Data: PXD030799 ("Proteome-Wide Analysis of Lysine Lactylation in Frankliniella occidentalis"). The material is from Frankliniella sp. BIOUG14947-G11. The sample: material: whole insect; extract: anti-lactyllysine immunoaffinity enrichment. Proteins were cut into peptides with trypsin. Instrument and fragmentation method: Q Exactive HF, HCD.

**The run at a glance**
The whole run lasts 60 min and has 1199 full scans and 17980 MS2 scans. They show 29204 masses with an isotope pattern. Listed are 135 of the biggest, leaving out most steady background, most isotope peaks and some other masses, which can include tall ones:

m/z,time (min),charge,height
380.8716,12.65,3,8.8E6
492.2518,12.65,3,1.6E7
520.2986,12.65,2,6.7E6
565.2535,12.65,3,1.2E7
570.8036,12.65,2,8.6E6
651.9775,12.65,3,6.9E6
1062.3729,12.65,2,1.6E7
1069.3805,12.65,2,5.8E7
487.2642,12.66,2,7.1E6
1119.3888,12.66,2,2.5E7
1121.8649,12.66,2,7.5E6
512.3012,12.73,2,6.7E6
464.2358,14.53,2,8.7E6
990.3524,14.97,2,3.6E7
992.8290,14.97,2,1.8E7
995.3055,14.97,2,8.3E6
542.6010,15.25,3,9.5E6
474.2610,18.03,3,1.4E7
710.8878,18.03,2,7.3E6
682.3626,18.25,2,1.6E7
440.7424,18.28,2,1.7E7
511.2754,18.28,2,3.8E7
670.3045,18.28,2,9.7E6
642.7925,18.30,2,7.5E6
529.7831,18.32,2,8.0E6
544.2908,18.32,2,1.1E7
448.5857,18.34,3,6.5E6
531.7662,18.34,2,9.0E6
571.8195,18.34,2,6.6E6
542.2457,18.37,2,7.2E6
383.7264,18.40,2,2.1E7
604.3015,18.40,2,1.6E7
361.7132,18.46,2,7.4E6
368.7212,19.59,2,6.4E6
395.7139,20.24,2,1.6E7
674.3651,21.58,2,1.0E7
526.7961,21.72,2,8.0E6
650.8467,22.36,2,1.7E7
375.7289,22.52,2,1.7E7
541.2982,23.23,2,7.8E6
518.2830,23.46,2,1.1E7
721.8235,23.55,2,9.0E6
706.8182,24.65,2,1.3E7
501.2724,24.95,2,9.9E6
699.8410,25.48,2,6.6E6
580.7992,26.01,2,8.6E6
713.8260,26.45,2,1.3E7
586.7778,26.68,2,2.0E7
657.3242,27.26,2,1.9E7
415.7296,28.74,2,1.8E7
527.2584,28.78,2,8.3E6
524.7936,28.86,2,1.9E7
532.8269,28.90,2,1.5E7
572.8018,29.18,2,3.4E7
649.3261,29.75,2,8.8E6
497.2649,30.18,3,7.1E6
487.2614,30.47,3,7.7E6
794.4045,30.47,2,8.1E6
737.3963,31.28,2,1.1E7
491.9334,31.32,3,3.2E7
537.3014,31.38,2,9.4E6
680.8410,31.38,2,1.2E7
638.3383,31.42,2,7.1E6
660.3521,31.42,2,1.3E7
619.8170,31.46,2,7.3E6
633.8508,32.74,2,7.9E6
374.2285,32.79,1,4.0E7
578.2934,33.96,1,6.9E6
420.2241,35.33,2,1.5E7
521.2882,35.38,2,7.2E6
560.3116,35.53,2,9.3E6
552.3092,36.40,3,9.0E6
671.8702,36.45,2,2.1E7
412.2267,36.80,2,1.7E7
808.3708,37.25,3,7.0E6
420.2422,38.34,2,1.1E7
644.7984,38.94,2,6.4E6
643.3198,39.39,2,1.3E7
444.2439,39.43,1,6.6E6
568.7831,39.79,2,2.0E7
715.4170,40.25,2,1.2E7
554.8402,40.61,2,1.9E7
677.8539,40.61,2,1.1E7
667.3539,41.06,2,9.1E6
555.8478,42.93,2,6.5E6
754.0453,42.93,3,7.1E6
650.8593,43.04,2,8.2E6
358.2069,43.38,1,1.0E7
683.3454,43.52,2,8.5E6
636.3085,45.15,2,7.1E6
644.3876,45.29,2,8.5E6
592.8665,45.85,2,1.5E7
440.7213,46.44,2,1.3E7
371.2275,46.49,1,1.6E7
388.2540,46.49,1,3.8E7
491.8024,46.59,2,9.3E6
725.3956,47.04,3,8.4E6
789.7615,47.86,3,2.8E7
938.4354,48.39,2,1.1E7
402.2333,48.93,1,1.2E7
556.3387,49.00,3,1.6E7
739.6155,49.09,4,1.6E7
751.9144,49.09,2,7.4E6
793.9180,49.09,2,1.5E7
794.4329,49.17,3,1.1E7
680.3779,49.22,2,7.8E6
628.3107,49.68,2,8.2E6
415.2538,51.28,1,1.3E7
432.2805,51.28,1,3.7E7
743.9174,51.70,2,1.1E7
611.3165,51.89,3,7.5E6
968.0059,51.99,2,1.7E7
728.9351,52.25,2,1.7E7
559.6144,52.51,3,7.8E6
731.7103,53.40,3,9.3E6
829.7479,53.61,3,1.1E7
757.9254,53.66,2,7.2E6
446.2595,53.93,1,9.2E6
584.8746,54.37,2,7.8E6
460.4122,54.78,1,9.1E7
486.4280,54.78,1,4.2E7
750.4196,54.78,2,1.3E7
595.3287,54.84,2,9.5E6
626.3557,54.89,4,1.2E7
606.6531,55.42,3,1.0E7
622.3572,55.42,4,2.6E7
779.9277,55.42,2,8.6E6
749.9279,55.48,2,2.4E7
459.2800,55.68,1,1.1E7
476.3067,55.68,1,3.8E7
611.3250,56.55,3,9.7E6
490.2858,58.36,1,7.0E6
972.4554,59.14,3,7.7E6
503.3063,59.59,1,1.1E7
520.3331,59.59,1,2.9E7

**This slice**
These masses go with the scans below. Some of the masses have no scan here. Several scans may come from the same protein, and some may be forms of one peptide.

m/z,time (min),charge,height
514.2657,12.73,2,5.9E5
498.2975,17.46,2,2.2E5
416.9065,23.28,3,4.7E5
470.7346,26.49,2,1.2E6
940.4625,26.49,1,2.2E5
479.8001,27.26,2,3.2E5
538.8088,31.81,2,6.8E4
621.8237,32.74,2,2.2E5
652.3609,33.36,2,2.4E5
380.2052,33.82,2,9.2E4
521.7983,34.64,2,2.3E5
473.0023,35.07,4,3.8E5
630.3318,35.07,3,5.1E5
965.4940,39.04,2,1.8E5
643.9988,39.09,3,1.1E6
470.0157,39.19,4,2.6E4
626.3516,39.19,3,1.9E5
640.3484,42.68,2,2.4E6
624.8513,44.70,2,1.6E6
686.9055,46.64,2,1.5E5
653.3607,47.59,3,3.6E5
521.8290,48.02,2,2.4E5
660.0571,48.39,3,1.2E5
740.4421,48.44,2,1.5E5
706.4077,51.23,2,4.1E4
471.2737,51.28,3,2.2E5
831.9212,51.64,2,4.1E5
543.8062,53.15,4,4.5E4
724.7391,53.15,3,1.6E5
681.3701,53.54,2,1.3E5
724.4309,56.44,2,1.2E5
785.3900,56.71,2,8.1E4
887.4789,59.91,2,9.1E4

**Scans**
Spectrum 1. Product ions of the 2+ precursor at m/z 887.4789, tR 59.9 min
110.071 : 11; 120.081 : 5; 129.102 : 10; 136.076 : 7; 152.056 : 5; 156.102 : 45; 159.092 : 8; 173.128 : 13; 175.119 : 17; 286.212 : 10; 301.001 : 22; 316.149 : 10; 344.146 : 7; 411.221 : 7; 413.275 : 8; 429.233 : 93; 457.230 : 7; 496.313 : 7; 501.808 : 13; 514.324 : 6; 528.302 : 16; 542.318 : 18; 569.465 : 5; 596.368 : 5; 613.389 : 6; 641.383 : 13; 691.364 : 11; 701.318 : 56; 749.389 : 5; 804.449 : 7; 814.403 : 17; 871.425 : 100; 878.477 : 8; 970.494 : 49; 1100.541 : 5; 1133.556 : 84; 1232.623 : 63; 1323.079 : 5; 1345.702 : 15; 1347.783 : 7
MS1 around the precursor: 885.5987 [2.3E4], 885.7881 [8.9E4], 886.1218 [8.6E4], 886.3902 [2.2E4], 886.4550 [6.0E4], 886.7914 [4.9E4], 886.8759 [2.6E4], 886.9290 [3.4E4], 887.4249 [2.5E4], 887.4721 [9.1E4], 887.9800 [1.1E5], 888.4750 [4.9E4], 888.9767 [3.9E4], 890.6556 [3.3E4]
Assignment: LDK(+72.02)IVYVGLPNAEDR
Confidence: 0.90
Source protein: Nuclear valosin-containing protein-like (LOC113210148, A0A6J1SSG7, Frankliniella occidentalis)
Peak identities:
| m/z | ion |
|---|---|
| 136.08 | imm. Y |
| 175.12 | y1 |
| 316.15 | internal DK(+72.02) |
| 411.22 | b3-H2O |
| 413.28 | internal K(+72.02)IV |
| 429.23 | b3 |
| 514.32 | a4 |
| 528.30 | internal DK(+72.02)IV |
| 542.32 | b4 |
| 613.39 | a5 |
| 641.38 | b5 |
| 701.32 | y6 |
| 804.45 | b6 |
| 814.40 | y7 |
| 871.43 | y8 |
| 970.49 | y9 |
| 1133.56 | y10 |
| 1232.62 | y11 |
| 1345.70 | y12 |

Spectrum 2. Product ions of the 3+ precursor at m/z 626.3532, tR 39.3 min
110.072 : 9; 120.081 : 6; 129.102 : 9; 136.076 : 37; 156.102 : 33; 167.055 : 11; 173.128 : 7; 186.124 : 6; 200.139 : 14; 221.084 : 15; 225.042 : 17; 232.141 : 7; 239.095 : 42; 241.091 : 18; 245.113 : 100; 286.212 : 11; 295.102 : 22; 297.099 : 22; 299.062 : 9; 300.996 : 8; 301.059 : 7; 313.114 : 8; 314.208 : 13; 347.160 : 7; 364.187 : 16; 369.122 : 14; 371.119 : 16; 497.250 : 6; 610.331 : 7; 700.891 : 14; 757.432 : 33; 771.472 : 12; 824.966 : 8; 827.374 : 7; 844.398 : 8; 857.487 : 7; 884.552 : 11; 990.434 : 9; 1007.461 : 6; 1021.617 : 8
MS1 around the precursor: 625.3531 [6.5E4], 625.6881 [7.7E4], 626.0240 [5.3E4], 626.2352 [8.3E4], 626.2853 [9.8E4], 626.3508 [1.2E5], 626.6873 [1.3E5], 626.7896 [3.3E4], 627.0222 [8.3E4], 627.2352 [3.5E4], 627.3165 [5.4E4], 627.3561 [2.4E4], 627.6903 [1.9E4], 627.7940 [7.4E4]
Assignment: YK(+72.02)LANGHHIILLAEGR
Confidence: 0.90
Source protein: Adenosylhomocysteinase (LOC113206074, A0A6J1SEM6, Frankliniella occidentalis)
Peak identities:
| m/z | ion |
|---|---|
| 110.07 | imm. H |
| 136.08 | imm. Y |
| 232.14 | y2 |
| 347.16 | b2-NH3 |
| 364.19 | b2 |
| 497.25 | b8^2 |
| 610.33 | b10^2 |
| 700.89 | y13^2 |
| 757.43 | y14^2 |
| 771.47 | y7 |
| 857.49 | y15^2 |
| 884.55 | y8 |
| 1021.62 | y9 |

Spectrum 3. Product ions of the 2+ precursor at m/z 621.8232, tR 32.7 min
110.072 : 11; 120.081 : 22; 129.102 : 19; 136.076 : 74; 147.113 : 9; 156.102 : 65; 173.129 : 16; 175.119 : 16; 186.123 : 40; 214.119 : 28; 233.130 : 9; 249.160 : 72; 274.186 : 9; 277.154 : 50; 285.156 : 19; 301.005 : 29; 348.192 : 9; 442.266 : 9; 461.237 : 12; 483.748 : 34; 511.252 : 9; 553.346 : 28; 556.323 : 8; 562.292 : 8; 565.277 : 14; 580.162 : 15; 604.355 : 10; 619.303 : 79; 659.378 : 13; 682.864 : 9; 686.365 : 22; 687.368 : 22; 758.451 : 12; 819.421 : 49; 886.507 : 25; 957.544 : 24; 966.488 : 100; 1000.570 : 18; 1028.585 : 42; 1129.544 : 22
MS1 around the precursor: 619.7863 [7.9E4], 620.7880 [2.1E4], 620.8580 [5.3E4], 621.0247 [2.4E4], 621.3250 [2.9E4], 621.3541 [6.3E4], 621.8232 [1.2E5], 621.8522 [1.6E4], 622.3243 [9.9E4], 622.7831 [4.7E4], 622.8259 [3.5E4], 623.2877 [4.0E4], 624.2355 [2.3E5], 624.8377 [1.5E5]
Assignment: IYFK(+72.02)GTGGAEK
Confidence: 0.90
Source protein: Co-chaperone protein daf-41 (LOC113202563, A0A6J1RUF9, Frankliniella occidentalis)
Peak identities:
| m/z | ion |
|---|---|
| 120.08 | imm. F |
| 129.10 | y1-H2O |
| 136.08 | imm. Y |
| 147.11 | y1 |
| 249.16 | a2 |
| 277.15 | b2 |
| 348.19 | internal FK(+72.02) |
| 461.24 | y5 |
| 483.75 | y9^2 |
| 511.25 | internal YFK(+72.02) |
| 565.28 | y10^2 |
| 619.30 | y7 |
| 819.42 | y8 |
| 966.49 | y9 |
| 1129.54 | y10 |

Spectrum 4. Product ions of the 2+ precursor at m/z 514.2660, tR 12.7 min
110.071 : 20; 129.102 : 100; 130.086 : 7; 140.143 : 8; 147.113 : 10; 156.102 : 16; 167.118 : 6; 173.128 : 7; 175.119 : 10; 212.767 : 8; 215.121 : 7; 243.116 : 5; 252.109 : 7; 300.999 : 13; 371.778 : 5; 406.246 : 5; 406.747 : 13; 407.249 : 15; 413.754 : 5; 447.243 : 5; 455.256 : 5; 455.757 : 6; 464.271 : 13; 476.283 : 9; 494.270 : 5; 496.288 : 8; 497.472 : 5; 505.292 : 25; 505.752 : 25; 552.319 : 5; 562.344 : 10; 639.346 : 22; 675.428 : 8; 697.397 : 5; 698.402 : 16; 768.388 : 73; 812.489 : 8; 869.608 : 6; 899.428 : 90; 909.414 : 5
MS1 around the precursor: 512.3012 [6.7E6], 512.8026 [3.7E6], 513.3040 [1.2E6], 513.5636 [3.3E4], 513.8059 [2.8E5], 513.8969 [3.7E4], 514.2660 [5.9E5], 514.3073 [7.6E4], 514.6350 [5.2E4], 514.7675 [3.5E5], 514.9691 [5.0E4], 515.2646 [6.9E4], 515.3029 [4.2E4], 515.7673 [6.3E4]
Assignment: KMEYK(+72.02)TR
Confidence: 0.90
Source protein: Prickle planar cell polarity protein 3 (LOC113218218, A0A9C6X9J8, Frankliniella occidentalis)
Peak identities:
| m/z | ion |
|---|---|
| 175.12 | y1 |
| 243.12 | b2-NH3 |
| 476.28 | y3 |
| 505.75 | prec-NH3^2 |
| 639.35 | y4 |
| 768.39 | y5 |
| 899.43 | y6 |

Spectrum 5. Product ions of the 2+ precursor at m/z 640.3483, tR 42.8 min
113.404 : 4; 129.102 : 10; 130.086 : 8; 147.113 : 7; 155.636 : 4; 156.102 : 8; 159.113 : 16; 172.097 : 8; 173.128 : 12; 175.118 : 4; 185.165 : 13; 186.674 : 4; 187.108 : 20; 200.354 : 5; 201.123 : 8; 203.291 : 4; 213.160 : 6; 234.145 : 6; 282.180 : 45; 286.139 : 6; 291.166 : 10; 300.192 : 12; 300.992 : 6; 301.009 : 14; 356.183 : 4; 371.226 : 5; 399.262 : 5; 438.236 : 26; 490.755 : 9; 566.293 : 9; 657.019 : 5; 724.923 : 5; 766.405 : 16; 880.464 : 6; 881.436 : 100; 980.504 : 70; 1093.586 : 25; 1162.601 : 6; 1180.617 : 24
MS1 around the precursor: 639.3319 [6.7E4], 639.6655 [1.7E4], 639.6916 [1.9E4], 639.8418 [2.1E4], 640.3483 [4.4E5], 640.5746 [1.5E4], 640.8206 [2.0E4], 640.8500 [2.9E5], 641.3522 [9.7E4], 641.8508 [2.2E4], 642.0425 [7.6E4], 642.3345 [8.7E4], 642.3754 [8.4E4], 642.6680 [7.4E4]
Assignment: VSLVDK(+72.02)QFGSK
Confidence: 0.90
Source protein: Prickle planar cell polarity protein 3 (LOC113218218, A0A9C6X9J8, Frankliniella occidentalis)
Peak identities:
| m/z | ion |
|---|---|
| 129.10 | y1-H2O |
| 130.09 | y1-NH3 |
| 147.11 | y1 |
| 159.11 | a2 |
| 173.13 | internal SL-CO |
| 185.17 | internal LV-CO |
| 187.11 | b2 |
| 201.12 | internal SL |
| 213.16 | internal LV |
| 234.15 | y2 |
| 282.18 | b3-H2O |
| 291.17 | y3 |
| 300.19 | b3 |
| 399.26 | b4 |
| 438.24 | y4 |
| 490.76 | y8^2 |
| 566.29 | y5 |
| 766.41 | y6 |
| 881.44 | y7 |
| 980.50 | y8 |
| 1093.59 | y9 |
| 1162.60 | y10-H2O |
| 1180.62 | y10 |

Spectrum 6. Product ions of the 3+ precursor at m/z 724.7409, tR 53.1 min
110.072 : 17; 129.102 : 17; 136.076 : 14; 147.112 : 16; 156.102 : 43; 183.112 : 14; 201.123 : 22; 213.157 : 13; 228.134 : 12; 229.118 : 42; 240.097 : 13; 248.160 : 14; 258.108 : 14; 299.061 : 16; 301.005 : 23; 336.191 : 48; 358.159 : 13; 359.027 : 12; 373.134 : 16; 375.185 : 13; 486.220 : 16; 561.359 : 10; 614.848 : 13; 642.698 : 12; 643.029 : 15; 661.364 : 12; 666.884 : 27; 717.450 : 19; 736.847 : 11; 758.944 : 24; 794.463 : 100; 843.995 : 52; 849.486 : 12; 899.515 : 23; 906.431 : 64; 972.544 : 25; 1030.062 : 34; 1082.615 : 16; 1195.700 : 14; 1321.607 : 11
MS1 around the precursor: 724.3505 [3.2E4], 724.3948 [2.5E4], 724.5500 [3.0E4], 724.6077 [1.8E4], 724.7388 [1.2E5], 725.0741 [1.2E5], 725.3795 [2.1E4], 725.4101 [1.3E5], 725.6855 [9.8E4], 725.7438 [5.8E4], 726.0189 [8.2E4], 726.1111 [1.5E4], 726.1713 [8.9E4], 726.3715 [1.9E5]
Assignment: LDEQVAALHLDHLGVK(+72.02)LTK
Confidence: 0.85
Could also be: other [0.15]
Source protein: Adenosylhomocysteinase (LOC113206074, A0A6J1SEM6, Frankliniella occidentalis)
Peak identities:
| m/z | ion |
|---|---|
| 110.07 | imm. H |
| 129.10 | y1-H2O |
| 147.11 | y1 |
| 201.12 | a2 |
| 228.13 | internal QV |
| 229.12 | b2 |
| 240.10 | internal EQ-H2O |
| 248.16 | y2 |
| 258.11 | internal EQ |
| 358.16 | b3 |
| 373.13 | internal DEQ |
| 486.22 | b4 |
| 561.36 | y4 |
| 666.88 | y11^2 |
| 717.45 | y6 |
| 758.94 | y13^2 |
| 794.46 | y14^2 |
| 844.00 | y15^2 |
| 899.52 | y16-NH3^2 |
| 972.54 | y17^2 |
| 1030.06 | y18^2 |
| 1082.62 | y9 |
| 1195.70 | y10 |

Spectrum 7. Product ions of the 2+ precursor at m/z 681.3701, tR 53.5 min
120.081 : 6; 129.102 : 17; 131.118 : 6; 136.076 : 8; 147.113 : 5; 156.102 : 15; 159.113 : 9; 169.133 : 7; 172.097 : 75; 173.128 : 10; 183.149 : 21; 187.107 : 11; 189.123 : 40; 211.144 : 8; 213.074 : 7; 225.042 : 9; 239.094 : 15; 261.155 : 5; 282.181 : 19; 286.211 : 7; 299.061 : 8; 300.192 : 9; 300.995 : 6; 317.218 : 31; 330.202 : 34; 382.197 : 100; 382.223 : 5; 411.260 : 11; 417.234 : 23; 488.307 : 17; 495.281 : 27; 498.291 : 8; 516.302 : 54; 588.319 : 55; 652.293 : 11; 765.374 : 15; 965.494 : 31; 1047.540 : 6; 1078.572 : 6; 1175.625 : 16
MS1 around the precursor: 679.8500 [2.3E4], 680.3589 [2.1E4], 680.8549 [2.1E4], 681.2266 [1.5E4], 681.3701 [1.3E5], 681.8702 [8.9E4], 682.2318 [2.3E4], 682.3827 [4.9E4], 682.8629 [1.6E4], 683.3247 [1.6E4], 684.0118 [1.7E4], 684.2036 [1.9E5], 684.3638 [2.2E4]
Assignment: VSPIK(+72.02)LFDENK
Confidence: 0.90
Source protein: Synaptic vesicle membrane protein VAT-1 homolog-like (LOC113204748, A0A9C6X6N9, Frankliniella occidentalis)
Peak identities:
| m/z | ion |
|---|---|
| 120.08 | imm. F |
| 129.10 | y1-H2O |
| 147.11 | y1 |
| 159.11 | a2 |
| 187.11 | b2 |
| 261.16 | y2 |
| 411.26 | internal PIK(+72.02) |
| 498.29 | internal SPIK(+72.02) |
| 588.32 | y9^2 |
| 652.29 | y5 |
| 765.37 | y6 |
| 965.49 | y7 |
| 1078.57 | y8 |
| 1175.63 | y9 |

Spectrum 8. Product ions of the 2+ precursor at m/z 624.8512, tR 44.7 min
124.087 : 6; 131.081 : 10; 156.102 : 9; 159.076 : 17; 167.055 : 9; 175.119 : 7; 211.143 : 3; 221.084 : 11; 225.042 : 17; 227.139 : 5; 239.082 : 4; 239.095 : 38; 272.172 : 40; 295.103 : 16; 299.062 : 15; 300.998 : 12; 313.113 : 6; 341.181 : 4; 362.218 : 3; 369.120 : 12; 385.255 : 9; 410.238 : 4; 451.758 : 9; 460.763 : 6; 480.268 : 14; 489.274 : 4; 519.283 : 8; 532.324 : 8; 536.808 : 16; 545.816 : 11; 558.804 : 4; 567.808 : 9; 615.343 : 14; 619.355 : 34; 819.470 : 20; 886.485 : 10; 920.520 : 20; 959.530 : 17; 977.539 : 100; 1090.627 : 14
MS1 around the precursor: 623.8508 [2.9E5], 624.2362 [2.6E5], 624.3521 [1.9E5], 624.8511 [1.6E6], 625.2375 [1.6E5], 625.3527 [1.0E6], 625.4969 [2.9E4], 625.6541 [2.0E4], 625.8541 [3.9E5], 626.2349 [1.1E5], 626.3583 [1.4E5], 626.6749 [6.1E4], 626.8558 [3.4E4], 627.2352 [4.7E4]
Assignment: SAIGTK(+72.02)SFIPR
Confidence: 0.90
Source protein: Prickle planar cell polarity protein 3 (LOC113218218, A0A9C6X9J8, Frankliniella occidentalis)
Peak identities:
| m/z | ion |
|---|---|
| 131.08 | a2 |
| 159.08 | b2 |
| 175.12 | y1 |
| 211.14 | internal IP |
| 272.17 | y2 |
| 385.26 | y3 |
| 410.24 | y6^2 |
| 451.76 | y7-H2O^2 |
| 460.76 | y7^2 |
| 480.27 | b9-H2O^2 |
| 532.32 | y4 |
| 536.81 | y9-H2O^2 |
| 545.82 | y9^2 |
| 619.36 | y5 |
| 819.47 | y6 |
| 920.52 | y7 |
| 1090.63 | y9 |

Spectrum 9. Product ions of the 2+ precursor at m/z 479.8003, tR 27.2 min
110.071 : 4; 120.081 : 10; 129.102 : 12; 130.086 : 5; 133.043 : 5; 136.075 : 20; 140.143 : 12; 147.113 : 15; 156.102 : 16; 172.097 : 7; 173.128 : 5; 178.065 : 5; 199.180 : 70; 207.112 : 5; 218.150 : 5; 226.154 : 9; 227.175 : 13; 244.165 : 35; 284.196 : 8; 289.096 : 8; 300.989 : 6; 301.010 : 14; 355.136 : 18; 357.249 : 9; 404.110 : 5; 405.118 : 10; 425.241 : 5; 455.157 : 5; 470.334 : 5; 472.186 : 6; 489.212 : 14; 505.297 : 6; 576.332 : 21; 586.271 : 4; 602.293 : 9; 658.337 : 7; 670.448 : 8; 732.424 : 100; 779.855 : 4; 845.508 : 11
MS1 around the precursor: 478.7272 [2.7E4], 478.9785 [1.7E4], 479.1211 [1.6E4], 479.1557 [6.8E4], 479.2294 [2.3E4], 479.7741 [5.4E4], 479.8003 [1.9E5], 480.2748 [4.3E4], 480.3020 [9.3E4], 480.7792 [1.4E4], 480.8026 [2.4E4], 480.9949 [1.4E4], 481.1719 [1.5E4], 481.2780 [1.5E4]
Assignment: IIGVASK(+72.02)AK
Confidence: 0.90
Source protein: Synaptic vesicle membrane protein VAT-1 homolog-like (LOC113204748, A0A9C6X6N9, Frankliniella occidentalis)
Peak identities:
| m/z | ion |
|---|---|
| 129.10 | y1-H2O |
| 130.09 | y1-NH3 |
| 147.11 | y1 |
| 199.18 | a2 |
| 218.15 | y2 |
| 227.18 | b2 |
| 284.20 | b3 |
| 505.30 | y4 |
| 576.33 | y5 |
| 732.42 | y7 |
| 845.51 | y8 |

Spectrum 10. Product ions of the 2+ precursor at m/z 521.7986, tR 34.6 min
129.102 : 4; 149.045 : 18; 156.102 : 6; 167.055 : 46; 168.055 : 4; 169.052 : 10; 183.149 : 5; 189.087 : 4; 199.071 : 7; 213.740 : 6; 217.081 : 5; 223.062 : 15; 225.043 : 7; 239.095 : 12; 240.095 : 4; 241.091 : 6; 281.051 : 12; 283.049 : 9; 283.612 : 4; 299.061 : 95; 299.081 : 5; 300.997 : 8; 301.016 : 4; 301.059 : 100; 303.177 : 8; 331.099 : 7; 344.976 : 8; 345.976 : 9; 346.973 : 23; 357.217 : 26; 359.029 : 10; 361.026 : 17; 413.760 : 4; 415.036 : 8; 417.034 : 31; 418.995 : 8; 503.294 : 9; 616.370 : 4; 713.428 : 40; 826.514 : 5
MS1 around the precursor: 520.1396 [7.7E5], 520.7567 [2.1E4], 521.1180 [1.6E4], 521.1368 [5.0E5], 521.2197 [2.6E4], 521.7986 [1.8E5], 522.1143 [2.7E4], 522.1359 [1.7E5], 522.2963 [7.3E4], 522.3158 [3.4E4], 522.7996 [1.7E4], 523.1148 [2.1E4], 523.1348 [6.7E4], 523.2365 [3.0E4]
Assignment: ESLPLK(+72.02)GAR
Confidence: 0.90
Source protein: Adenosylhomocysteinase (LOC113206074, A0A6J1SEM6, Frankliniella occidentalis)
Peak identities:
| m/z | ion |
|---|---|
| 189.09 | a2 |
| 199.07 | b2-H2O |
| 217.08 | b2 |
| 303.18 | y3 |
| 357.22 | y6^2 |
| 413.76 | y7^2 |
| 503.29 | y4 |
| 616.37 | y5 |
| 713.43 | y6 |
| 826.51 | y7 |

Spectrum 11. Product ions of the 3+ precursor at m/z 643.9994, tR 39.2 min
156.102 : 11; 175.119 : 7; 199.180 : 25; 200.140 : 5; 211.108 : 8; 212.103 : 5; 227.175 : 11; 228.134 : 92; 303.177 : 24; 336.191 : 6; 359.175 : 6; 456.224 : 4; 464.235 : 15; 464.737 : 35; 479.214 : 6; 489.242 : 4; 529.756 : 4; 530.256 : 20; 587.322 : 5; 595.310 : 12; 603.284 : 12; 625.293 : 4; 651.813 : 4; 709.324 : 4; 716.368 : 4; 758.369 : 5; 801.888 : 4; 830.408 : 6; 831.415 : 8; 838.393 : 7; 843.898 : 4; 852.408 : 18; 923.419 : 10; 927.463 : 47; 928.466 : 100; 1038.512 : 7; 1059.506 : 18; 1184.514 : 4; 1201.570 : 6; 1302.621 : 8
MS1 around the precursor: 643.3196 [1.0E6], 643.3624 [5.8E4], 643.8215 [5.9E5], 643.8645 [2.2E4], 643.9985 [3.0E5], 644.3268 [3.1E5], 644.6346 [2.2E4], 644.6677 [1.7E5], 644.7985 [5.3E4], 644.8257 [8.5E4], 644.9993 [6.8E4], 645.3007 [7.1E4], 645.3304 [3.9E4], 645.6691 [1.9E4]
Assignment: IITSGGVTYK(+72.02)NEPWHR
Confidence: 0.90
Source protein: Prickle planar cell polarity protein 3 (LOC113218218, A0A9C6X9J8, Frankliniella occidentalis)
Peak identities:
| m/z | ion |
|---|---|
| 175.12 | y1 |
| 199.18 | a2 |
| 227.18 | b2 |
| 595.31 | y4 |
| 651.81 | y9^2 |
| 758.37 | y12^2 |
| 801.89 | y13^2 |
| 838.39 | y6 |
| 843.90 | y14-NH3^2 |
| 852.41 | y14^2 |
| 1038.51 | y7 |
| 1201.57 | y8 |
| 1302.62 | y9 |

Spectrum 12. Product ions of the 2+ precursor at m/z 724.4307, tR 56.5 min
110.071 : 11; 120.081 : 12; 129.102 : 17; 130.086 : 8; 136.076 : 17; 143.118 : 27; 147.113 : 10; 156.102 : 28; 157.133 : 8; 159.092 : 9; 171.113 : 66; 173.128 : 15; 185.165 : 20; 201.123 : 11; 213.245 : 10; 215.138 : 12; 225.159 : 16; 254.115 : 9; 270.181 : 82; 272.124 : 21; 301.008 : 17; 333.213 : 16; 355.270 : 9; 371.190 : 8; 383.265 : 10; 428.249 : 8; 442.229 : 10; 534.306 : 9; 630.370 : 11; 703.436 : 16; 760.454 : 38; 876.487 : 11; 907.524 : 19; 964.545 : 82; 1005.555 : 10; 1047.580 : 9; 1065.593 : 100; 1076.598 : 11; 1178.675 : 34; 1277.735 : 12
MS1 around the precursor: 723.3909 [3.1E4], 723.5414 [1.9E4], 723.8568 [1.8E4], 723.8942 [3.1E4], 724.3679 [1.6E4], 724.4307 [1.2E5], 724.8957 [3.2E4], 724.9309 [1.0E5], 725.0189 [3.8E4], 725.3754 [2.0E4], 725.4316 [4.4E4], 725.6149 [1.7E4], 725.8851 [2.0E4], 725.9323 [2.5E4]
Assignment: AVVLTGFGGLK(+72.02)SVK
Confidence: 0.90
Source protein: Synaptic vesicle membrane protein VAT-1 homolog-like (LOC113204748, A0A9C6X6N9, Frankliniella occidentalis)
Peak identities:
| m/z | ion |
|---|---|
| 120.08 | imm. F |
| 129.10 | y1-H2O |
| 130.09 | y1-NH3 |
| 143.12 | a2 |
| 147.11 | y1 |
| 171.11 | b2 |
| 215.14 | internal LT |
| 270.18 | b3 |
| 333.21 | y3 |
| 355.27 | a4 |
| 383.27 | b4 |
| 428.25 | internal GGLK(+72.02) |
| 630.37 | y12-H2O^2 |
| 703.44 | y6 |
| 760.45 | y7 |
| 907.52 | y8 |
| 964.55 | y9 |
| 1047.58 | y10-H2O |
| 1065.59 | y10 |
| 1178.68 | y11 |
| 1277.74 | y12 |

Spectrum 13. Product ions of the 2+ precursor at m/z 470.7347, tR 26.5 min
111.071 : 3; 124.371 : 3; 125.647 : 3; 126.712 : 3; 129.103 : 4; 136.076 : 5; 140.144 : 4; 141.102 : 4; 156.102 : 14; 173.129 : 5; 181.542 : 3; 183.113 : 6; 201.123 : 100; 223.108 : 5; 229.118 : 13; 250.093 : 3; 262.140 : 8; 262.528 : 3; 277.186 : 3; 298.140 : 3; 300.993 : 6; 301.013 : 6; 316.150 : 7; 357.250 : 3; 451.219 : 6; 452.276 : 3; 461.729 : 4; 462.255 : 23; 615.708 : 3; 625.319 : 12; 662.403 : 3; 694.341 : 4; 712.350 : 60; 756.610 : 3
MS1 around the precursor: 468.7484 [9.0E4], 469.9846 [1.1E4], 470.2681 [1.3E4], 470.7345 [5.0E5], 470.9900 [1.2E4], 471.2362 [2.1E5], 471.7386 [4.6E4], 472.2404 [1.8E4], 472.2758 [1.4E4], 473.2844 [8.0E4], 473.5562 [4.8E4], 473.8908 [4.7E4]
Assignment: DLSYK(+72.02)DK
Confidence: 0.90
Source protein: Prickle planar cell polarity protein 3 (LOC113218218, A0A9C6X9J8, Frankliniella occidentalis)
Peak identities:
| m/z | ion |
|---|---|
| 129.10 | y1-H2O |
| 136.08 | imm. Y |
| 201.12 | a2 |
| 229.12 | b2 |
| 262.14 | y2 |
| 298.14 | b3-H2O |
| 316.15 | b3 |
| 451.22 | internal SYK(+72.02) |
| 461.73 | prec-H2O^2 |
| 462.26 | y3 |
| 625.32 | y4 |
| 694.34 | y5-H2O |
| 712.35 | y5 |

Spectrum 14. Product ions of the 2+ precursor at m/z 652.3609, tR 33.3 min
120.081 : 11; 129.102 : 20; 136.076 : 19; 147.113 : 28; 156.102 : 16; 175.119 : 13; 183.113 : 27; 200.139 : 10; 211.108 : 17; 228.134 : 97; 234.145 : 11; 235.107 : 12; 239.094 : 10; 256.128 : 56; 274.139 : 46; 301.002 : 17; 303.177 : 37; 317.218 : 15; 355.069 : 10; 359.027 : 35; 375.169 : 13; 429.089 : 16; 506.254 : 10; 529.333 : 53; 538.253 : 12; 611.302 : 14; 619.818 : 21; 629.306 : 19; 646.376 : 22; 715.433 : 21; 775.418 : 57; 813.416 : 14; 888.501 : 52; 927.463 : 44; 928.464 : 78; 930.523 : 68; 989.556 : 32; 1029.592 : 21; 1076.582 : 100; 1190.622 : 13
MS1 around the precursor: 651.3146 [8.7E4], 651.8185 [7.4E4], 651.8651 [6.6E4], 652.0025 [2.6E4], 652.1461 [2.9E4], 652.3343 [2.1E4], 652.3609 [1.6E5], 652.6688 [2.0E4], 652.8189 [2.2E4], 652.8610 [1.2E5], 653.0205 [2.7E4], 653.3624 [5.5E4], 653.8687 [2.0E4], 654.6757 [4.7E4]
Assignment: LNSTLEK(+72.02)EGIK
Confidence: 0.90
Source protein: Acetyltransferase component of pyruvate dehydrogenase complex (LOC113217259, A0A6J1TQ57, Frankliniella occidentalis)
Peak identities:
| m/z | ion |
|---|---|
| 129.10 | y1-H2O |
| 147.11 | y1 |
| 200.14 | a2 |
| 211.11 | b2-NH3 |
| 228.13 | b2 |
| 317.22 | y3 |
| 646.38 | y5 |
| 775.42 | y6 |
| 888.50 | y7 |
| 989.56 | y8 |
| 1076.58 | y9 |
| 1190.62 | y10 |

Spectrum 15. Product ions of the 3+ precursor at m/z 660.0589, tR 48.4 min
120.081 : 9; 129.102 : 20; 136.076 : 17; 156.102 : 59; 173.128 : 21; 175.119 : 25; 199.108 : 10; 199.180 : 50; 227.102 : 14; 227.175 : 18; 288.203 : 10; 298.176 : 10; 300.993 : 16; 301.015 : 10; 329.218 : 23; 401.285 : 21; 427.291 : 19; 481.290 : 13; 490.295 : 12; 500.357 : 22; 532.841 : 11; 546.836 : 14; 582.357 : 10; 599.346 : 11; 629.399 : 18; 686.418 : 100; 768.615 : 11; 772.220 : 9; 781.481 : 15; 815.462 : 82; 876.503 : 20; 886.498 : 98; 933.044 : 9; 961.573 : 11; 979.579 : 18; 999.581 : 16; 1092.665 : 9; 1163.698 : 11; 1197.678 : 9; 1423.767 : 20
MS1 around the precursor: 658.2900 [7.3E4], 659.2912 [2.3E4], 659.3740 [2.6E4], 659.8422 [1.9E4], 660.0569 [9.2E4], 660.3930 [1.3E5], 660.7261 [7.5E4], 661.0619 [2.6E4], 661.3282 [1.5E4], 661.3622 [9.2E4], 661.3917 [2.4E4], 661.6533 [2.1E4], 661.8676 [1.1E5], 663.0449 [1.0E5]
Assignment: LLK(+72.02)KPEPTLAEGEVLIR
Confidence: 0.85
Could also be: LLKK(+72.02)PEPTLAEGEVLIR [0.05]
Source protein: Synaptic vesicle membrane protein VAT-1 homolog-like (LOC113204748, A0A9C6X6N9, Frankliniella occidentalis)
Peak identities, assuming the first:
| m/z | ion |
|---|---|
| 175.12 | y1 |
| 199.11 | internal PT |
| 199.18 | a2 |
| 227.10 | internal PE |
| 227.18 | b2 |
| 288.20 | y2 |
| 329.22 | internal K(+72.02)K |
| 401.29 | y3 |
| 427.29 | b3 |
| 481.29 | b8-H2O^2 |
| 490.30 | b8^2 |
| 500.36 | y4 |
| 546.84 | b9^2 |
| 582.36 | b10^2 |
| 599.35 | y11^2 |
| 629.40 | y5 |
| 686.42 | y6 |
| 781.48 | b6 |
| 815.46 | y7 |
| 876.50 | y15^2 |
| 886.50 | y8 |
| 933.04 | y16^2 |
| 961.57 | b8-H2O |
| 979.58 | b8 |
| 999.58 | y9 |
| 1092.67 | b9 |
| 1163.70 | b10 |
| 1197.68 | y11 |
| 1423.77 | y13 |

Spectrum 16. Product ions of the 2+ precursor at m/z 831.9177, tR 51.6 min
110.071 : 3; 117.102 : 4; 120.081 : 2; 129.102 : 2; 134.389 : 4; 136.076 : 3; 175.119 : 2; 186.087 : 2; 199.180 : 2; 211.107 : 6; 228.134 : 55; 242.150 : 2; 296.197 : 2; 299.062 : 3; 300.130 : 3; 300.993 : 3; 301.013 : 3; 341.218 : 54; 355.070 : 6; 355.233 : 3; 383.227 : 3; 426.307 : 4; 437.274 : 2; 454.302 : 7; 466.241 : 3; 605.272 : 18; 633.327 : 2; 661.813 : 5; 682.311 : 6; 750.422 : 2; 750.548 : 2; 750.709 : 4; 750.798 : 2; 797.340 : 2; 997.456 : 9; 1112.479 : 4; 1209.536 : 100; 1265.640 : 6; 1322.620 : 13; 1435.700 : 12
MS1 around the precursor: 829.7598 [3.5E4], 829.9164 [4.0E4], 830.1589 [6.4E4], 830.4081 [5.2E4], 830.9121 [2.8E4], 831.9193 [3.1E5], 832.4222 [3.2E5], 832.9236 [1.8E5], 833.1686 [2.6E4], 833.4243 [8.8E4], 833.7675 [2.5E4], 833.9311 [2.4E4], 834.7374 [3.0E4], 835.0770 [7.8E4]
Assignment: VQLLPDK(+72.02)DSESGFR
Confidence: 0.90
Source protein: Acetyltransferase component of pyruvate dehydrogenase complex (LOC113217259, A0A6J1TQ57, Frankliniella occidentalis)
Peak identities:
| m/z | ion |
|---|---|
| 120.08 | imm. F |
| 175.12 | y1 |
| 211.11 | b2-NH3 |
| 228.13 | b2 |
| 242.15 | internal QL |
| 341.22 | b3 |
| 355.23 | internal QLL |
| 426.31 | a4 |
| 437.27 | b4-NH3 |
| 454.30 | b4 |
| 466.24 | y4 |
| 605.27 | y10^2 |
| 661.81 | y11^2 |
| 682.31 | y6 |
| 797.34 | y7 |
| 997.46 | y8 |
| 1112.48 | y9 |
| 1209.54 | y10 |
| 1322.62 | y11 |
| 1435.70 | y12 |

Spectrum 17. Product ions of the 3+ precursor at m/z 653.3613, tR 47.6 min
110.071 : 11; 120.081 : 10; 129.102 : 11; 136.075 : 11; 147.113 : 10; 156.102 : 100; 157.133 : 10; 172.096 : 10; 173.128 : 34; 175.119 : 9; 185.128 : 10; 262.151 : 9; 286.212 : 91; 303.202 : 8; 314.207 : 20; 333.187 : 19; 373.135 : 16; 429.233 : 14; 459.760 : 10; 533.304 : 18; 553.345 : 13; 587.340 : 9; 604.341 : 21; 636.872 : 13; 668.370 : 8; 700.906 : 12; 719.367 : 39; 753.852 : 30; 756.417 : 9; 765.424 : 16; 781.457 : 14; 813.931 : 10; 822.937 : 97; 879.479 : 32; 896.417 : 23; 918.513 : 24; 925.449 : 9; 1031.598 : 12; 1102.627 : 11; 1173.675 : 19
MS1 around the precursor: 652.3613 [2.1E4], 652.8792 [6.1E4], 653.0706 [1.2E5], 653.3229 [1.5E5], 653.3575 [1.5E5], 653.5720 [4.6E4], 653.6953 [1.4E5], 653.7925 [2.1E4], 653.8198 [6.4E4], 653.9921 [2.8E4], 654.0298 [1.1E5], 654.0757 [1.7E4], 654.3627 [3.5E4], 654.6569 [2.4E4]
Assignment: K(+72.02)LDEQVAALHLDHLGVK
Confidence: 0.90
Source protein: Adenosylhomocysteinase (LOC113206074, A0A6J1SEM6, Frankliniella occidentalis)
Peak identities:
| m/z | ion |
|---|---|
| 110.07 | imm. H |
| 129.10 | y1-H2O |
| 147.11 | y1 |
| 157.13 | internal AL-CO |
| 173.13 | a1 |
| 185.13 | internal AL |
| 286.21 | a2 |
| 303.20 | y3 |
| 314.21 | b2 |
| 373.14 | internal DEQ |
| 429.23 | b3 |
| 459.76 | y8^2 |
| 553.35 | y5 |
| 587.34 | y11^2 |
| 636.87 | y12^2 |
| 668.37 | y6 |
| 700.91 | y13^2 |
| 756.42 | y14-H2O^2 |
| 765.42 | y14^2 |
| 781.46 | y7 |
| 813.93 | y15-H2O^2 |
| 822.94 | y15^2 |
| 879.48 | y16^2 |
| 918.51 | y8 |
| 1031.60 | y9 |
| 1102.63 | y10 |
| 1173.68 | y11 |

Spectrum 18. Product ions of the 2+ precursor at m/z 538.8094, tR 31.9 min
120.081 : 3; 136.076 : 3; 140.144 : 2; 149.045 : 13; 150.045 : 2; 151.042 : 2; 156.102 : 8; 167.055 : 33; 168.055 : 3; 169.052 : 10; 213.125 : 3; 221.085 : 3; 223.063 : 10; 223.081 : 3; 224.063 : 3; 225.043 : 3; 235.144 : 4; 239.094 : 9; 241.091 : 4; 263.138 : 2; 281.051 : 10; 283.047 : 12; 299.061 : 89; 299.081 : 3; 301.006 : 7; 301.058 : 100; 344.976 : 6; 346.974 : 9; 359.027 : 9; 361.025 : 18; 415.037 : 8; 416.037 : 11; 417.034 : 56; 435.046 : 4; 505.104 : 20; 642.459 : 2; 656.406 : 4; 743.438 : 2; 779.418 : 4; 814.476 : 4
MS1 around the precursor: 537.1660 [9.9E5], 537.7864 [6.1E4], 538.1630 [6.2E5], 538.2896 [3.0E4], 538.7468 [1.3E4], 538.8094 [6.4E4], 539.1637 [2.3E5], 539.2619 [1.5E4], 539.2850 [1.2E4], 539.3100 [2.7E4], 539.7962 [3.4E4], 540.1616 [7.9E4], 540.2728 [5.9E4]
Assignment: VYASPLAK(+72.02)R
Confidence: 0.35
Could also be: other [0.65]
Source protein: Acetyltransferase component of pyruvate dehydrogenase complex (LOC113217259, A0A6J1TQ57, Frankliniella occidentalis), if the peptide is right
Peak identities:
| m/z | ion |
|---|---|
| 136.08 | imm. Y |
| 235.14 | a2 |
| 263.14 | b2 |
| 656.41 | y5 |
| 743.44 | y6 |
| 814.48 | y7 |

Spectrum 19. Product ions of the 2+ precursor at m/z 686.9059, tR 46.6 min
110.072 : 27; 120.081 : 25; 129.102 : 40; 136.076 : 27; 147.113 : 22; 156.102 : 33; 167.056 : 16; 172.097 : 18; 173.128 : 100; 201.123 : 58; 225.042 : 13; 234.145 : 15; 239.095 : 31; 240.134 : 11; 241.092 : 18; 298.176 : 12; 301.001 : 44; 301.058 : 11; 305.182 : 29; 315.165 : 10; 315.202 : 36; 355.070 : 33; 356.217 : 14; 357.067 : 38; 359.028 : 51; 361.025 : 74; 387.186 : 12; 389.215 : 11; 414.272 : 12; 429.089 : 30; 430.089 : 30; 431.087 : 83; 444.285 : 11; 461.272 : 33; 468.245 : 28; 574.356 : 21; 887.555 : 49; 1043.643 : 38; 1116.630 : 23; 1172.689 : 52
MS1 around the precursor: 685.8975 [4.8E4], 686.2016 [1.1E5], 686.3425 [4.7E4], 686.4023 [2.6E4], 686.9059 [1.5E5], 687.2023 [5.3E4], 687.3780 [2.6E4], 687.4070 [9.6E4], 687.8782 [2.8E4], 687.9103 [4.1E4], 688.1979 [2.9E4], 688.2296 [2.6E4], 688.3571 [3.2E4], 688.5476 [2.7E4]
Assignment: TVEGVK(+72.02)IIGVASK
Confidence: 0.90
Source protein: Synaptic vesicle membrane protein VAT-1 homolog-like (LOC113204748, A0A9C6X6N9, Frankliniella occidentalis)
Peak identities:
| m/z | ion |
|---|---|
| 129.10 | y1-H2O |
| 147.11 | y1 |
| 173.13 | a2 |
| 201.12 | b2 |
| 234.15 | y2 |
| 305.18 | y3 |
| 315.17 | internal GVAS |
| 387.19 | b4 |
| 444.29 | y8^2 |
| 461.27 | y5 |
| 468.25 | b5-H2O |
| 574.36 | y6 |
| 887.56 | y8 |
| 1043.64 | y10 |
| 1172.69 | y11 |

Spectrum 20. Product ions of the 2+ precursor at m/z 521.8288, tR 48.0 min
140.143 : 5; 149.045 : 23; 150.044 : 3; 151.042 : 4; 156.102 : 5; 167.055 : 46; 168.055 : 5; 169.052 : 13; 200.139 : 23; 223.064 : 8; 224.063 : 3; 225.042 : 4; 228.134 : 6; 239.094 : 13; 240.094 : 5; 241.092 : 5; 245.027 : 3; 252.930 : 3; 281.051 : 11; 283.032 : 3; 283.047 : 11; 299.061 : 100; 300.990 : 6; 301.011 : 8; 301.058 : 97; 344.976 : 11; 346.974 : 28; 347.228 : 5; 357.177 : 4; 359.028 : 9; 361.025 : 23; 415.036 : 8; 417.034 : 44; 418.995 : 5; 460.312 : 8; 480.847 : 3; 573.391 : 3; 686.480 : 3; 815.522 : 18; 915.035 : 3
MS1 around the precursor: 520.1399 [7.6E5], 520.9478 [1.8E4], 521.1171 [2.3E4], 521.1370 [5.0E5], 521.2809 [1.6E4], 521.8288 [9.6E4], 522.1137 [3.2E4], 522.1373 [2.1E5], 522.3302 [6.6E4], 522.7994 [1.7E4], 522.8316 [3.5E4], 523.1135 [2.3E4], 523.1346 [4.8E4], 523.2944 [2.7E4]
Assignment: NIELILK(+72.02)K
Confidence: 0.35
Could also be: NIELILKK(+72.02) [0.05]; other [0.60]
Source protein: Co-chaperone protein daf-41 (LOC113202563, A0A6J1RUF9, Frankliniella occidentalis), if the peptide is right
Peak identities, assuming the first:
| m/z | ion |
|---|---|
| 200.14 | a2 |
| 228.13 | b2 |
| 347.23 | y2 |
| 357.18 | b3 |
| 460.31 | y3 |
| 573.39 | y4 |
| 686.48 | y5 |
| 815.52 | y6 |

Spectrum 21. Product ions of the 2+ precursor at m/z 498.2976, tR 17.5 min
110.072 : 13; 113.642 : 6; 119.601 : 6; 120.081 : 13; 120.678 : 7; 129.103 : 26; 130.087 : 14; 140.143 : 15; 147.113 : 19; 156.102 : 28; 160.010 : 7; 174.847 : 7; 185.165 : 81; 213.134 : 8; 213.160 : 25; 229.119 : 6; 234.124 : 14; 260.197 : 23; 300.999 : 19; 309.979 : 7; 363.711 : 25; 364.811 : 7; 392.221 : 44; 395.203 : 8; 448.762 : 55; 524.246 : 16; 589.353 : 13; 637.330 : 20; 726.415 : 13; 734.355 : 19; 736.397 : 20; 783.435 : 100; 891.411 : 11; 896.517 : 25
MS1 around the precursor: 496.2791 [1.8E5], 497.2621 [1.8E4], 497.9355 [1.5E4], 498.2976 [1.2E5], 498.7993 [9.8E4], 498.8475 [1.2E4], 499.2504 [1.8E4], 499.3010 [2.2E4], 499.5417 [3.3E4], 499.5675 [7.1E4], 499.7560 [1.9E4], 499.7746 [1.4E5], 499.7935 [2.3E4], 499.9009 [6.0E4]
Assignment: VLGHK(+72.02)ELK
Confidence: 0.90
Source protein: Aquaporin AQPAn.G isoform X1 (LOC113213723, A0A9C6WYF9, Frankliniella occidentalis)
Peak identities:
| m/z | ion |
|---|---|
| 110.07 | imm. H |
| 129.10 | y1-H2O |
| 130.09 | y1-NH3 |
| 147.11 | y1 |
| 185.17 | a2 |
| 213.16 | b2 |
| 260.20 | y2 |
| 363.71 | y5^2 |
| 392.22 | y6^2 |
| 395.20 | internal GHK(+72.02) |
| 448.76 | y7^2 |
| 524.25 | internal GHK(+72.02)E |
| 589.35 | y4 |
| 726.42 | y5 |
| 736.40 | b6 |
| 783.44 | y6 |
| 896.52 | y7 |

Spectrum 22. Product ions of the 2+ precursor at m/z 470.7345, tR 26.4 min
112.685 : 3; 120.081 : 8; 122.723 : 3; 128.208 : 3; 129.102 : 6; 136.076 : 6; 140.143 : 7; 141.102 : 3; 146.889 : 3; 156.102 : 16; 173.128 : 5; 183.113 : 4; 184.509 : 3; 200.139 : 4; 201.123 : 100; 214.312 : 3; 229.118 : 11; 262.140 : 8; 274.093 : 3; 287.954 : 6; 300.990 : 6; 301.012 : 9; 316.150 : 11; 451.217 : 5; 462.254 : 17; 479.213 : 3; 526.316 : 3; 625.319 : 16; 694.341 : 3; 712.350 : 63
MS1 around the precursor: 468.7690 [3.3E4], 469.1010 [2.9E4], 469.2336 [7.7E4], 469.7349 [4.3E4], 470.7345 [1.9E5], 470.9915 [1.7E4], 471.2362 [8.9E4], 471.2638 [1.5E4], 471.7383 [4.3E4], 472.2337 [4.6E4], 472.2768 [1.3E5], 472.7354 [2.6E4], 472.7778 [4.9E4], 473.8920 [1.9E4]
The same precursor as scan 13 and at about the same time. The peaks in common include that scan's b2, b3, y2, y3, y4 and y5.
Assignment: DLSYK(+72.02)DK
Confidence: 0.90
Source protein: Prickle planar cell polarity protein 3 (LOC113218218, A0A9C6X9J8, Frankliniella occidentalis)
Peak identities:
| m/z | ion |
|---|---|
| 129.10 | y1-H2O |
| 136.08 | imm. Y |
| 201.12 | a2 |
| 229.12 | b2 |
| 262.14 | y2 |
| 316.15 | b3 |
| 451.22 | a4 |
| 462.25 | y3 |
| 479.21 | b4 |
| 625.32 | y4 |
| 694.34 | y5-H2O |
| 712.35 | y5 |

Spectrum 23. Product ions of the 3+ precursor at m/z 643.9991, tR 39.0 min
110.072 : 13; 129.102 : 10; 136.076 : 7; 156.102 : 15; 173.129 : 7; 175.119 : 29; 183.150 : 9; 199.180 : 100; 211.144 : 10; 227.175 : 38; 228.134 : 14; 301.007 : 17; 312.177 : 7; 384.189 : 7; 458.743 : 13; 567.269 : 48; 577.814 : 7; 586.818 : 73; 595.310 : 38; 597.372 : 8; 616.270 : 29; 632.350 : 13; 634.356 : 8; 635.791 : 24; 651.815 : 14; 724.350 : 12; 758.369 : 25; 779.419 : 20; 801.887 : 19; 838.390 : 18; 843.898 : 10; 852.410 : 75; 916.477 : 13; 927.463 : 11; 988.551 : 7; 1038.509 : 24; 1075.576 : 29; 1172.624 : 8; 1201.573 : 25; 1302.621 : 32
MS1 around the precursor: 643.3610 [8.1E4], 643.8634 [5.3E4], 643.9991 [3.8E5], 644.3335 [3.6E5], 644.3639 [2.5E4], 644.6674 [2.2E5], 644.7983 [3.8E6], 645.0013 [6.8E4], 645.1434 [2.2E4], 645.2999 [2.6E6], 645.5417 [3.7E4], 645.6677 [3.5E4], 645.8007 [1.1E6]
Same precursor as scan 11 and at about the same time. Shared peaks include scan 11's y6, y7, y8, y9, y9^2, y12^2, y13^2 and y14^2.
Assignment: IITSGGVTYK(+72.02)NEPWHR
Confidence: 0.90
Source protein: Prickle planar cell polarity protein 3 (LOC113218218, A0A9C6X9J8, Frankliniella occidentalis)
Peak identities:
| m/z | ion |
|---|---|
| 110.07 | imm. H |
| 136.08 | imm. Y |
| 175.12 | y1 |
| 199.18 | a2 |
| 227.18 | b2 |
| 312.18 | y2 |
| 595.31 | y4 |
| 651.82 | y9^2 |
| 724.35 | y5 |
| 758.37 | y12^2 |
| 801.89 | y13^2 |
| 838.39 | y6 |
| 843.90 | y14-NH3^2 |
| 852.41 | y14^2 |
| 1038.51 | y7 |
| 1201.57 | y8 |
| 1302.62 | y9 |

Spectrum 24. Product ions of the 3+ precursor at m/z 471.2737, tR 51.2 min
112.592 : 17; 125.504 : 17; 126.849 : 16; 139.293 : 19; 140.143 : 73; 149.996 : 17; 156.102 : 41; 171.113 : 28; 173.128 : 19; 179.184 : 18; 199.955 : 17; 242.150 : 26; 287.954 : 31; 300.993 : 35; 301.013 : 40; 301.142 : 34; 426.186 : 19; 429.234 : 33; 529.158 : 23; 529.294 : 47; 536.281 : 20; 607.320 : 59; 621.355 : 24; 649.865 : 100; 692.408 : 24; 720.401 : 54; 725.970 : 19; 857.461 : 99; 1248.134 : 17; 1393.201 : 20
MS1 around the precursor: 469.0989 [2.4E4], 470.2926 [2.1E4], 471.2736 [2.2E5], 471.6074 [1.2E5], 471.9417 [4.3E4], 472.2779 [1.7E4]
Assignment: IGALK(+72.02)HLADFVR
Confidence: 0.90
Source protein: Serine/threonine-protein phosphatase 4 regulatory subunit 1 (LOC113203049, A0A9C6TZB4, Frankliniella occidentalis)
Peak identities:
| m/z | ion |
|---|---|
| 171.11 | b2 |
| 242.15 | b3 |
| 429.23 | y7^2 |
| 529.29 | y8^2 |
| 536.28 | y4 |
| 607.32 | y5 |
| 621.36 | y10^2 |
| 649.87 | y11^2 |
| 692.41 | b6 |
| 720.40 | y6 |
| 857.46 | y7 |

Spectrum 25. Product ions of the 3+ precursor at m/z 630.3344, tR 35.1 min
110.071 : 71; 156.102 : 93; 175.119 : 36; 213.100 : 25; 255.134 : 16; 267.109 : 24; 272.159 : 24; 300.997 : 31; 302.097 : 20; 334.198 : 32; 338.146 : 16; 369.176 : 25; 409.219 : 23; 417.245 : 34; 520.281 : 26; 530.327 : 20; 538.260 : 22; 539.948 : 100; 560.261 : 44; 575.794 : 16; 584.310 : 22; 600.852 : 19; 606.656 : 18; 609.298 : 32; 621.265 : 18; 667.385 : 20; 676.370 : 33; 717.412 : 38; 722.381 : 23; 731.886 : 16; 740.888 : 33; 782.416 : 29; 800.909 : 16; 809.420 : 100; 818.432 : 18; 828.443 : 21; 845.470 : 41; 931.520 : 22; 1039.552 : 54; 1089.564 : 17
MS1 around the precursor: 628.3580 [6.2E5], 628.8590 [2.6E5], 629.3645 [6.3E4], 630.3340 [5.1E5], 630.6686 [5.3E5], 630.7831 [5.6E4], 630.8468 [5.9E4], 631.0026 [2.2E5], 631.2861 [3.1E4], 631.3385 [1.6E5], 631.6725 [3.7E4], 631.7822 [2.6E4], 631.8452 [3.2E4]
Assignment: AK(+72.02)HEAIQGSIDHIIER
Confidence: 0.90
Source protein: Synaptic vesicle membrane protein VAT-1 homolog-like (LOC113204748, A0A9C6X6N9, Frankliniella occidentalis)
Peak identities:
| m/z | ion |
|---|---|
| 110.07 | imm. H |
| 175.12 | y1 |
| 255.13 | b2-NH3 |
| 267.11 | internal HE |
| 272.16 | b2 |
| 334.20 | y5^2 |
| 338.15 | internal HEA |
| 409.22 | b3 |
| 417.25 | y3 |
| 520.28 | y9^2 |
| 530.33 | y4 |
| 538.26 | b4 |
| 539.95 | y14^3 |
| 575.79 | y10-NH3^2 |
| 584.31 | y10^2 |
| 606.66 | y15^3 |
| 609.30 | b5 |
| 667.39 | y5 |
| 676.37 | y12^2 |
| 722.38 | b6 |
| 731.89 | y13-H2O^2 |
| 740.89 | y13^2 |
| 782.42 | y6 |
| 800.91 | y14-NH3^2 |
| 809.42 | y14^2 |
| 1039.55 | y9 |
| 1089.56 | b10-H2O |

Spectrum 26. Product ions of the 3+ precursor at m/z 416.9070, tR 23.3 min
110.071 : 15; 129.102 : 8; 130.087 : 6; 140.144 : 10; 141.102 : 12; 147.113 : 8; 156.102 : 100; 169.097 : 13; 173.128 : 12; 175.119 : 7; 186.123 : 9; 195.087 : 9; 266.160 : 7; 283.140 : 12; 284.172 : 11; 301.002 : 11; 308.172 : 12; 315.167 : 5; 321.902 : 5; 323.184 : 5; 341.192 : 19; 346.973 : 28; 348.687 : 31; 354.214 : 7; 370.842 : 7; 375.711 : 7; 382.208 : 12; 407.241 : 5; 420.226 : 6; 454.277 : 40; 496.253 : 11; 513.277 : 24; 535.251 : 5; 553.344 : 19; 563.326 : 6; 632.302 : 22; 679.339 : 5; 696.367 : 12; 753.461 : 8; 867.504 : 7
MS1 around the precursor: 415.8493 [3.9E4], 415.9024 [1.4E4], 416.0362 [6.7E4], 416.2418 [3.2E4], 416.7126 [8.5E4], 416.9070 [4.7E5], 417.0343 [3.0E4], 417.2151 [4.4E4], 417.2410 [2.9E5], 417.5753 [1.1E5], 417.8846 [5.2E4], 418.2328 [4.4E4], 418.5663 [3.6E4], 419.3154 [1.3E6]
Assignment: PANVNK(+72.02)VLGHK
Confidence: 0.90
Source protein: Aquaporin AQPAn.G isoform X1 (LOC113213723, A0A9C6WYF9, Frankliniella occidentalis)
Peak identities:
| m/z | ion |
|---|---|
| 110.07 | imm. H |
| 129.10 | y1-H2O |
| 130.09 | y1-NH3 |
| 141.10 | a2 |
| 147.11 | y1 |
| 169.10 | b2 |
| 195.09 | internal GH |
| 266.16 | y2-H2O |
| 283.14 | b3 |
| 284.17 | y2 |
| 308.17 | internal LGH |
| 315.17 | internal NK(+72.02) |
| 323.18 | y3-H2O |
| 341.19 | y3 |
| 348.69 | b6^2 |
| 354.21 | a4 |
| 382.21 | b4 |
| 407.24 | internal VLGH |
| 454.28 | y4 |
| 496.25 | b5 |
| 553.34 | y5 |
| 679.34 | b6-NH3 |
| 696.37 | b6 |
| 753.46 | y6 |
| 867.50 | y7 |

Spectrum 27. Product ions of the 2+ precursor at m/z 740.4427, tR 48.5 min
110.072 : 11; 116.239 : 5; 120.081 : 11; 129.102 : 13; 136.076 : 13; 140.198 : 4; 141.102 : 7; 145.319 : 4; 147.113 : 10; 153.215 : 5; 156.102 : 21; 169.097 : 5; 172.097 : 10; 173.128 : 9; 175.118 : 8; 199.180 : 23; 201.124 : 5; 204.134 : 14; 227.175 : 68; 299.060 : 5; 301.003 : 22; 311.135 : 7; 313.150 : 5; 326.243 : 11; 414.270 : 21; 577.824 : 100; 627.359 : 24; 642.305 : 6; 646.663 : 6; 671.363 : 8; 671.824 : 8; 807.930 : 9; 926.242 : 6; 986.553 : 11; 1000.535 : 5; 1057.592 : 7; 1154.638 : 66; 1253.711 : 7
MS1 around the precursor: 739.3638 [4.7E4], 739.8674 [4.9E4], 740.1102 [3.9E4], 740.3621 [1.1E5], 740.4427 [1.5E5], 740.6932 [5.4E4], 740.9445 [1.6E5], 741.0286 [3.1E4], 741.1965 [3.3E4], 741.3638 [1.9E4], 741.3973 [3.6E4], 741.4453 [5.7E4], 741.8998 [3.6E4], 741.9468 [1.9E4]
Assignment: ILVPAGSK(+72.02)EVPIGK
Confidence: 0.80
Could also be: other [0.20]
Source protein: Acetyltransferase component of pyruvate dehydrogenase complex (LOC113217259, A0A6J1TQ57, Frankliniella occidentalis), if the peptide is right
Peak identities:
| m/z | ion |
|---|---|
| 129.10 | y1-H2O |
| 141.10 | internal PA-CO |
| 147.11 | y1 |
| 169.10 | internal PA |
| 199.18 | a2 |
| 204.13 | y2 |
| 227.18 | b2 |
| 313.15 | internal PAGS |
| 326.24 | b3 |
| 414.27 | y4 |
| 577.82 | y11^2 |
| 627.36 | y12^2 |
| 642.31 | internal PAGSK(+72.02)E |
| 986.55 | y9 |
| 1057.59 | y10 |
| 1154.64 | y11 |
| 1253.71 | y12 |

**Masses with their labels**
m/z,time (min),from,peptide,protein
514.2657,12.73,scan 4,KMEYK(+72.02)TR,Prickle planar cell polarity protein 3 (A0A9C6X9J8)
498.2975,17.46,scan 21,VLGHK(+72.02)ELK,Aquaporin AQPAn.G isoform X1 (A0A9C6WYF9)
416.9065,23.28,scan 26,PANVNK(+72.02)VLGHK,Aquaporin AQPAn.G isoform X1 (A0A9C6WYF9)
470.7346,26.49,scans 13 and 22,DLSYK(+72.02)DK,Prickle planar cell polarity protein 3 (A0A9C6X9J8)
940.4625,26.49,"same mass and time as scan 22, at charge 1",DLSYK(+72.02)DK,Prickle planar cell polarity protein 3 (A0A9C6X9J8)
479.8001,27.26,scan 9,IIGVASK(+72.02)AK,Synaptic vesicle membrane protein VAT-1 homolog-like (A0A9C6X6N9)
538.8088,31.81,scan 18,VYASPLAK(+72.02)R (only a guess),"Acetyltransferase component of pyruvate dehydrogenase complex (A0A6J1TQ57), if the peptide is right"
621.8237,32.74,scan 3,IYFK(+72.02)GTGGAEK,Co-chaperone protein daf-41 (A0A6J1RUF9)
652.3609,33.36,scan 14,LNSTLEK(+72.02)EGIK,Acetyltransferase component of pyruvate dehydrogenase complex (A0A6J1TQ57)
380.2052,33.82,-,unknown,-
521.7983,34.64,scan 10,ESLPLK(+72.02)GAR,Adenosylhomocysteinase (A0A6J1SEM6)
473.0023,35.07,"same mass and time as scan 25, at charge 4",AK(+72.02)HEAIQGSIDHIIER,Synaptic vesicle membrane protein VAT-1 homolog-like (A0A9C6X6N9)
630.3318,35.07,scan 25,AK(+72.02)HEAIQGSIDHIIER,Synaptic vesicle membrane protein VAT-1 homolog-like (A0A9C6X6N9)
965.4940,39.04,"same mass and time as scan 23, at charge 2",IITSGGVTYK(+72.02)NEPWHR,Prickle planar cell polarity protein 3 (A0A9C6X9J8)
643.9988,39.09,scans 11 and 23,IITSGGVTYK(+72.02)NEPWHR,Prickle planar cell polarity protein 3 (A0A9C6X9J8)
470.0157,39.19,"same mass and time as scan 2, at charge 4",YK(+72.02)LANGHHIILLAEGR,Adenosylhomocysteinase (A0A6J1SEM6)
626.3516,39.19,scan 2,YK(+72.02)LANGHHIILLAEGR,Adenosylhomocysteinase (A0A6J1SEM6)
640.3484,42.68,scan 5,VSLVDK(+72.02)QFGSK,Prickle planar cell polarity protein 3 (A0A9C6X9J8)
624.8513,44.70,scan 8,SAIGTK(+72.02)SFIPR,Prickle planar cell polarity protein 3 (A0A9C6X9J8)
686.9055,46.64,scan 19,TVEGVK(+72.02)IIGVASK,Synaptic vesicle membrane protein VAT-1 homolog-like (A0A9C6X6N9)
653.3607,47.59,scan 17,K(+72.02)LDEQVAALHLDHLGVK,Adenosylhomocysteinase (A0A6J1SEM6)
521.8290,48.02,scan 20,NIELILK(+72.02)K (only a guess),"Co-chaperone protein daf-41 (A0A6J1RUF9), if the peptide is right"
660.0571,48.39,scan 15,LLK(+72.02)KPEPTLAEGEVLIR (site uncertain),Synaptic vesicle membrane protein VAT-1 homolog-like (A0A9C6X6N9)
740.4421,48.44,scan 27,ILVPAGSK(+72.02)EVPIGK (uncertain),"Acetyltransferase component of pyruvate dehydrogenase complex (A0A6J1TQ57), if the peptide is right"
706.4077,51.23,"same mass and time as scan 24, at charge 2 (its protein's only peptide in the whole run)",IGALK(+72.02)HLADFVR,Serine/threonine-protein phosphatase 4 regulatory subunit 1 (A0A9C6TZB4) (rests on one peptide)
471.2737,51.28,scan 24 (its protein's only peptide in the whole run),IGALK(+72.02)HLADFVR,Serine/threonine-protein phosphatase 4 regulatory subunit 1 (A0A9C6TZB4) (rests on one peptide)
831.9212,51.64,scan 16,VQLLPDK(+72.02)DSESGFR,Acetyltransferase component of pyruvate dehydrogenase complex (A0A6J1TQ57)
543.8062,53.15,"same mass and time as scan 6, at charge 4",LDEQVAALHLDHLGVK(+72.02)LTK,Adenosylhomocysteinase (A0A6J1SEM6)
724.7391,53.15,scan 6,LDEQVAALHLDHLGVK(+72.02)LTK,Adenosylhomocysteinase (A0A6J1SEM6)
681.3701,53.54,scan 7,VSPIK(+72.02)LFDENK,Synaptic vesicle membrane protein VAT-1 homolog-like (A0A9C6X6N9)
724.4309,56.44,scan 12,AVVLTGFGGLK(+72.02)SVK,Synaptic vesicle membrane protein VAT-1 homolog-like (A0A9C6X6N9)
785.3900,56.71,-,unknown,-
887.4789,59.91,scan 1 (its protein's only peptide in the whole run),LDK(+72.02)IVYVGLPNAEDR,Nuclear valosin-containing protein-like (A0A6J1SSG7) (rests on one peptide)

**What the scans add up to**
- Scans 2, 6, 10 and 17: 4 peptides of Adenosylhomocysteinase (LOC113206074, A0A6J1SEM6, Frankliniella occidentalis). These scans cover residues 41-49, 329-344 and 390-409 of its 433 residues.
- Scans 4, 5, 8, 11, 13, 22 and 23: 5 peptides of Prickle planar cell polarity protein 3 (LOC113218218, A0A9C6X9J8, Frankliniella occidentalis). These scans cover residues 406-412, 426-436, 467-473, 487-497 and 521-536 of its 578 residues.
- Scans 7, 9, 12, 15, 19 and 25: 6 peptides of Synaptic vesicle membrane protein VAT-1 homolog-like (LOC113204748, A0A9C6X6N9, Frankliniella occidentalis). These scans cover residues 48-78, 207-235 and 305-315 of its 446 residues.
- Scans 14 and 16: 2 peptides of Acetyltransferase component of pyruvate dehydrogenase complex (LOC113217259, A0A6J1TQ57, Frankliniella occidentalis). These scans cover residues 315-325 and 447-460 of its 500 residues. Scans 18 and 27 may belong here too.
- Scans 21 and 26: 2 peptides of Aquaporin AQPAn.G isoform X1 (LOC113213723, A0A9C6WYF9, Frankliniella occidentalis). These scans cover residues 2-15 of its 285 residues.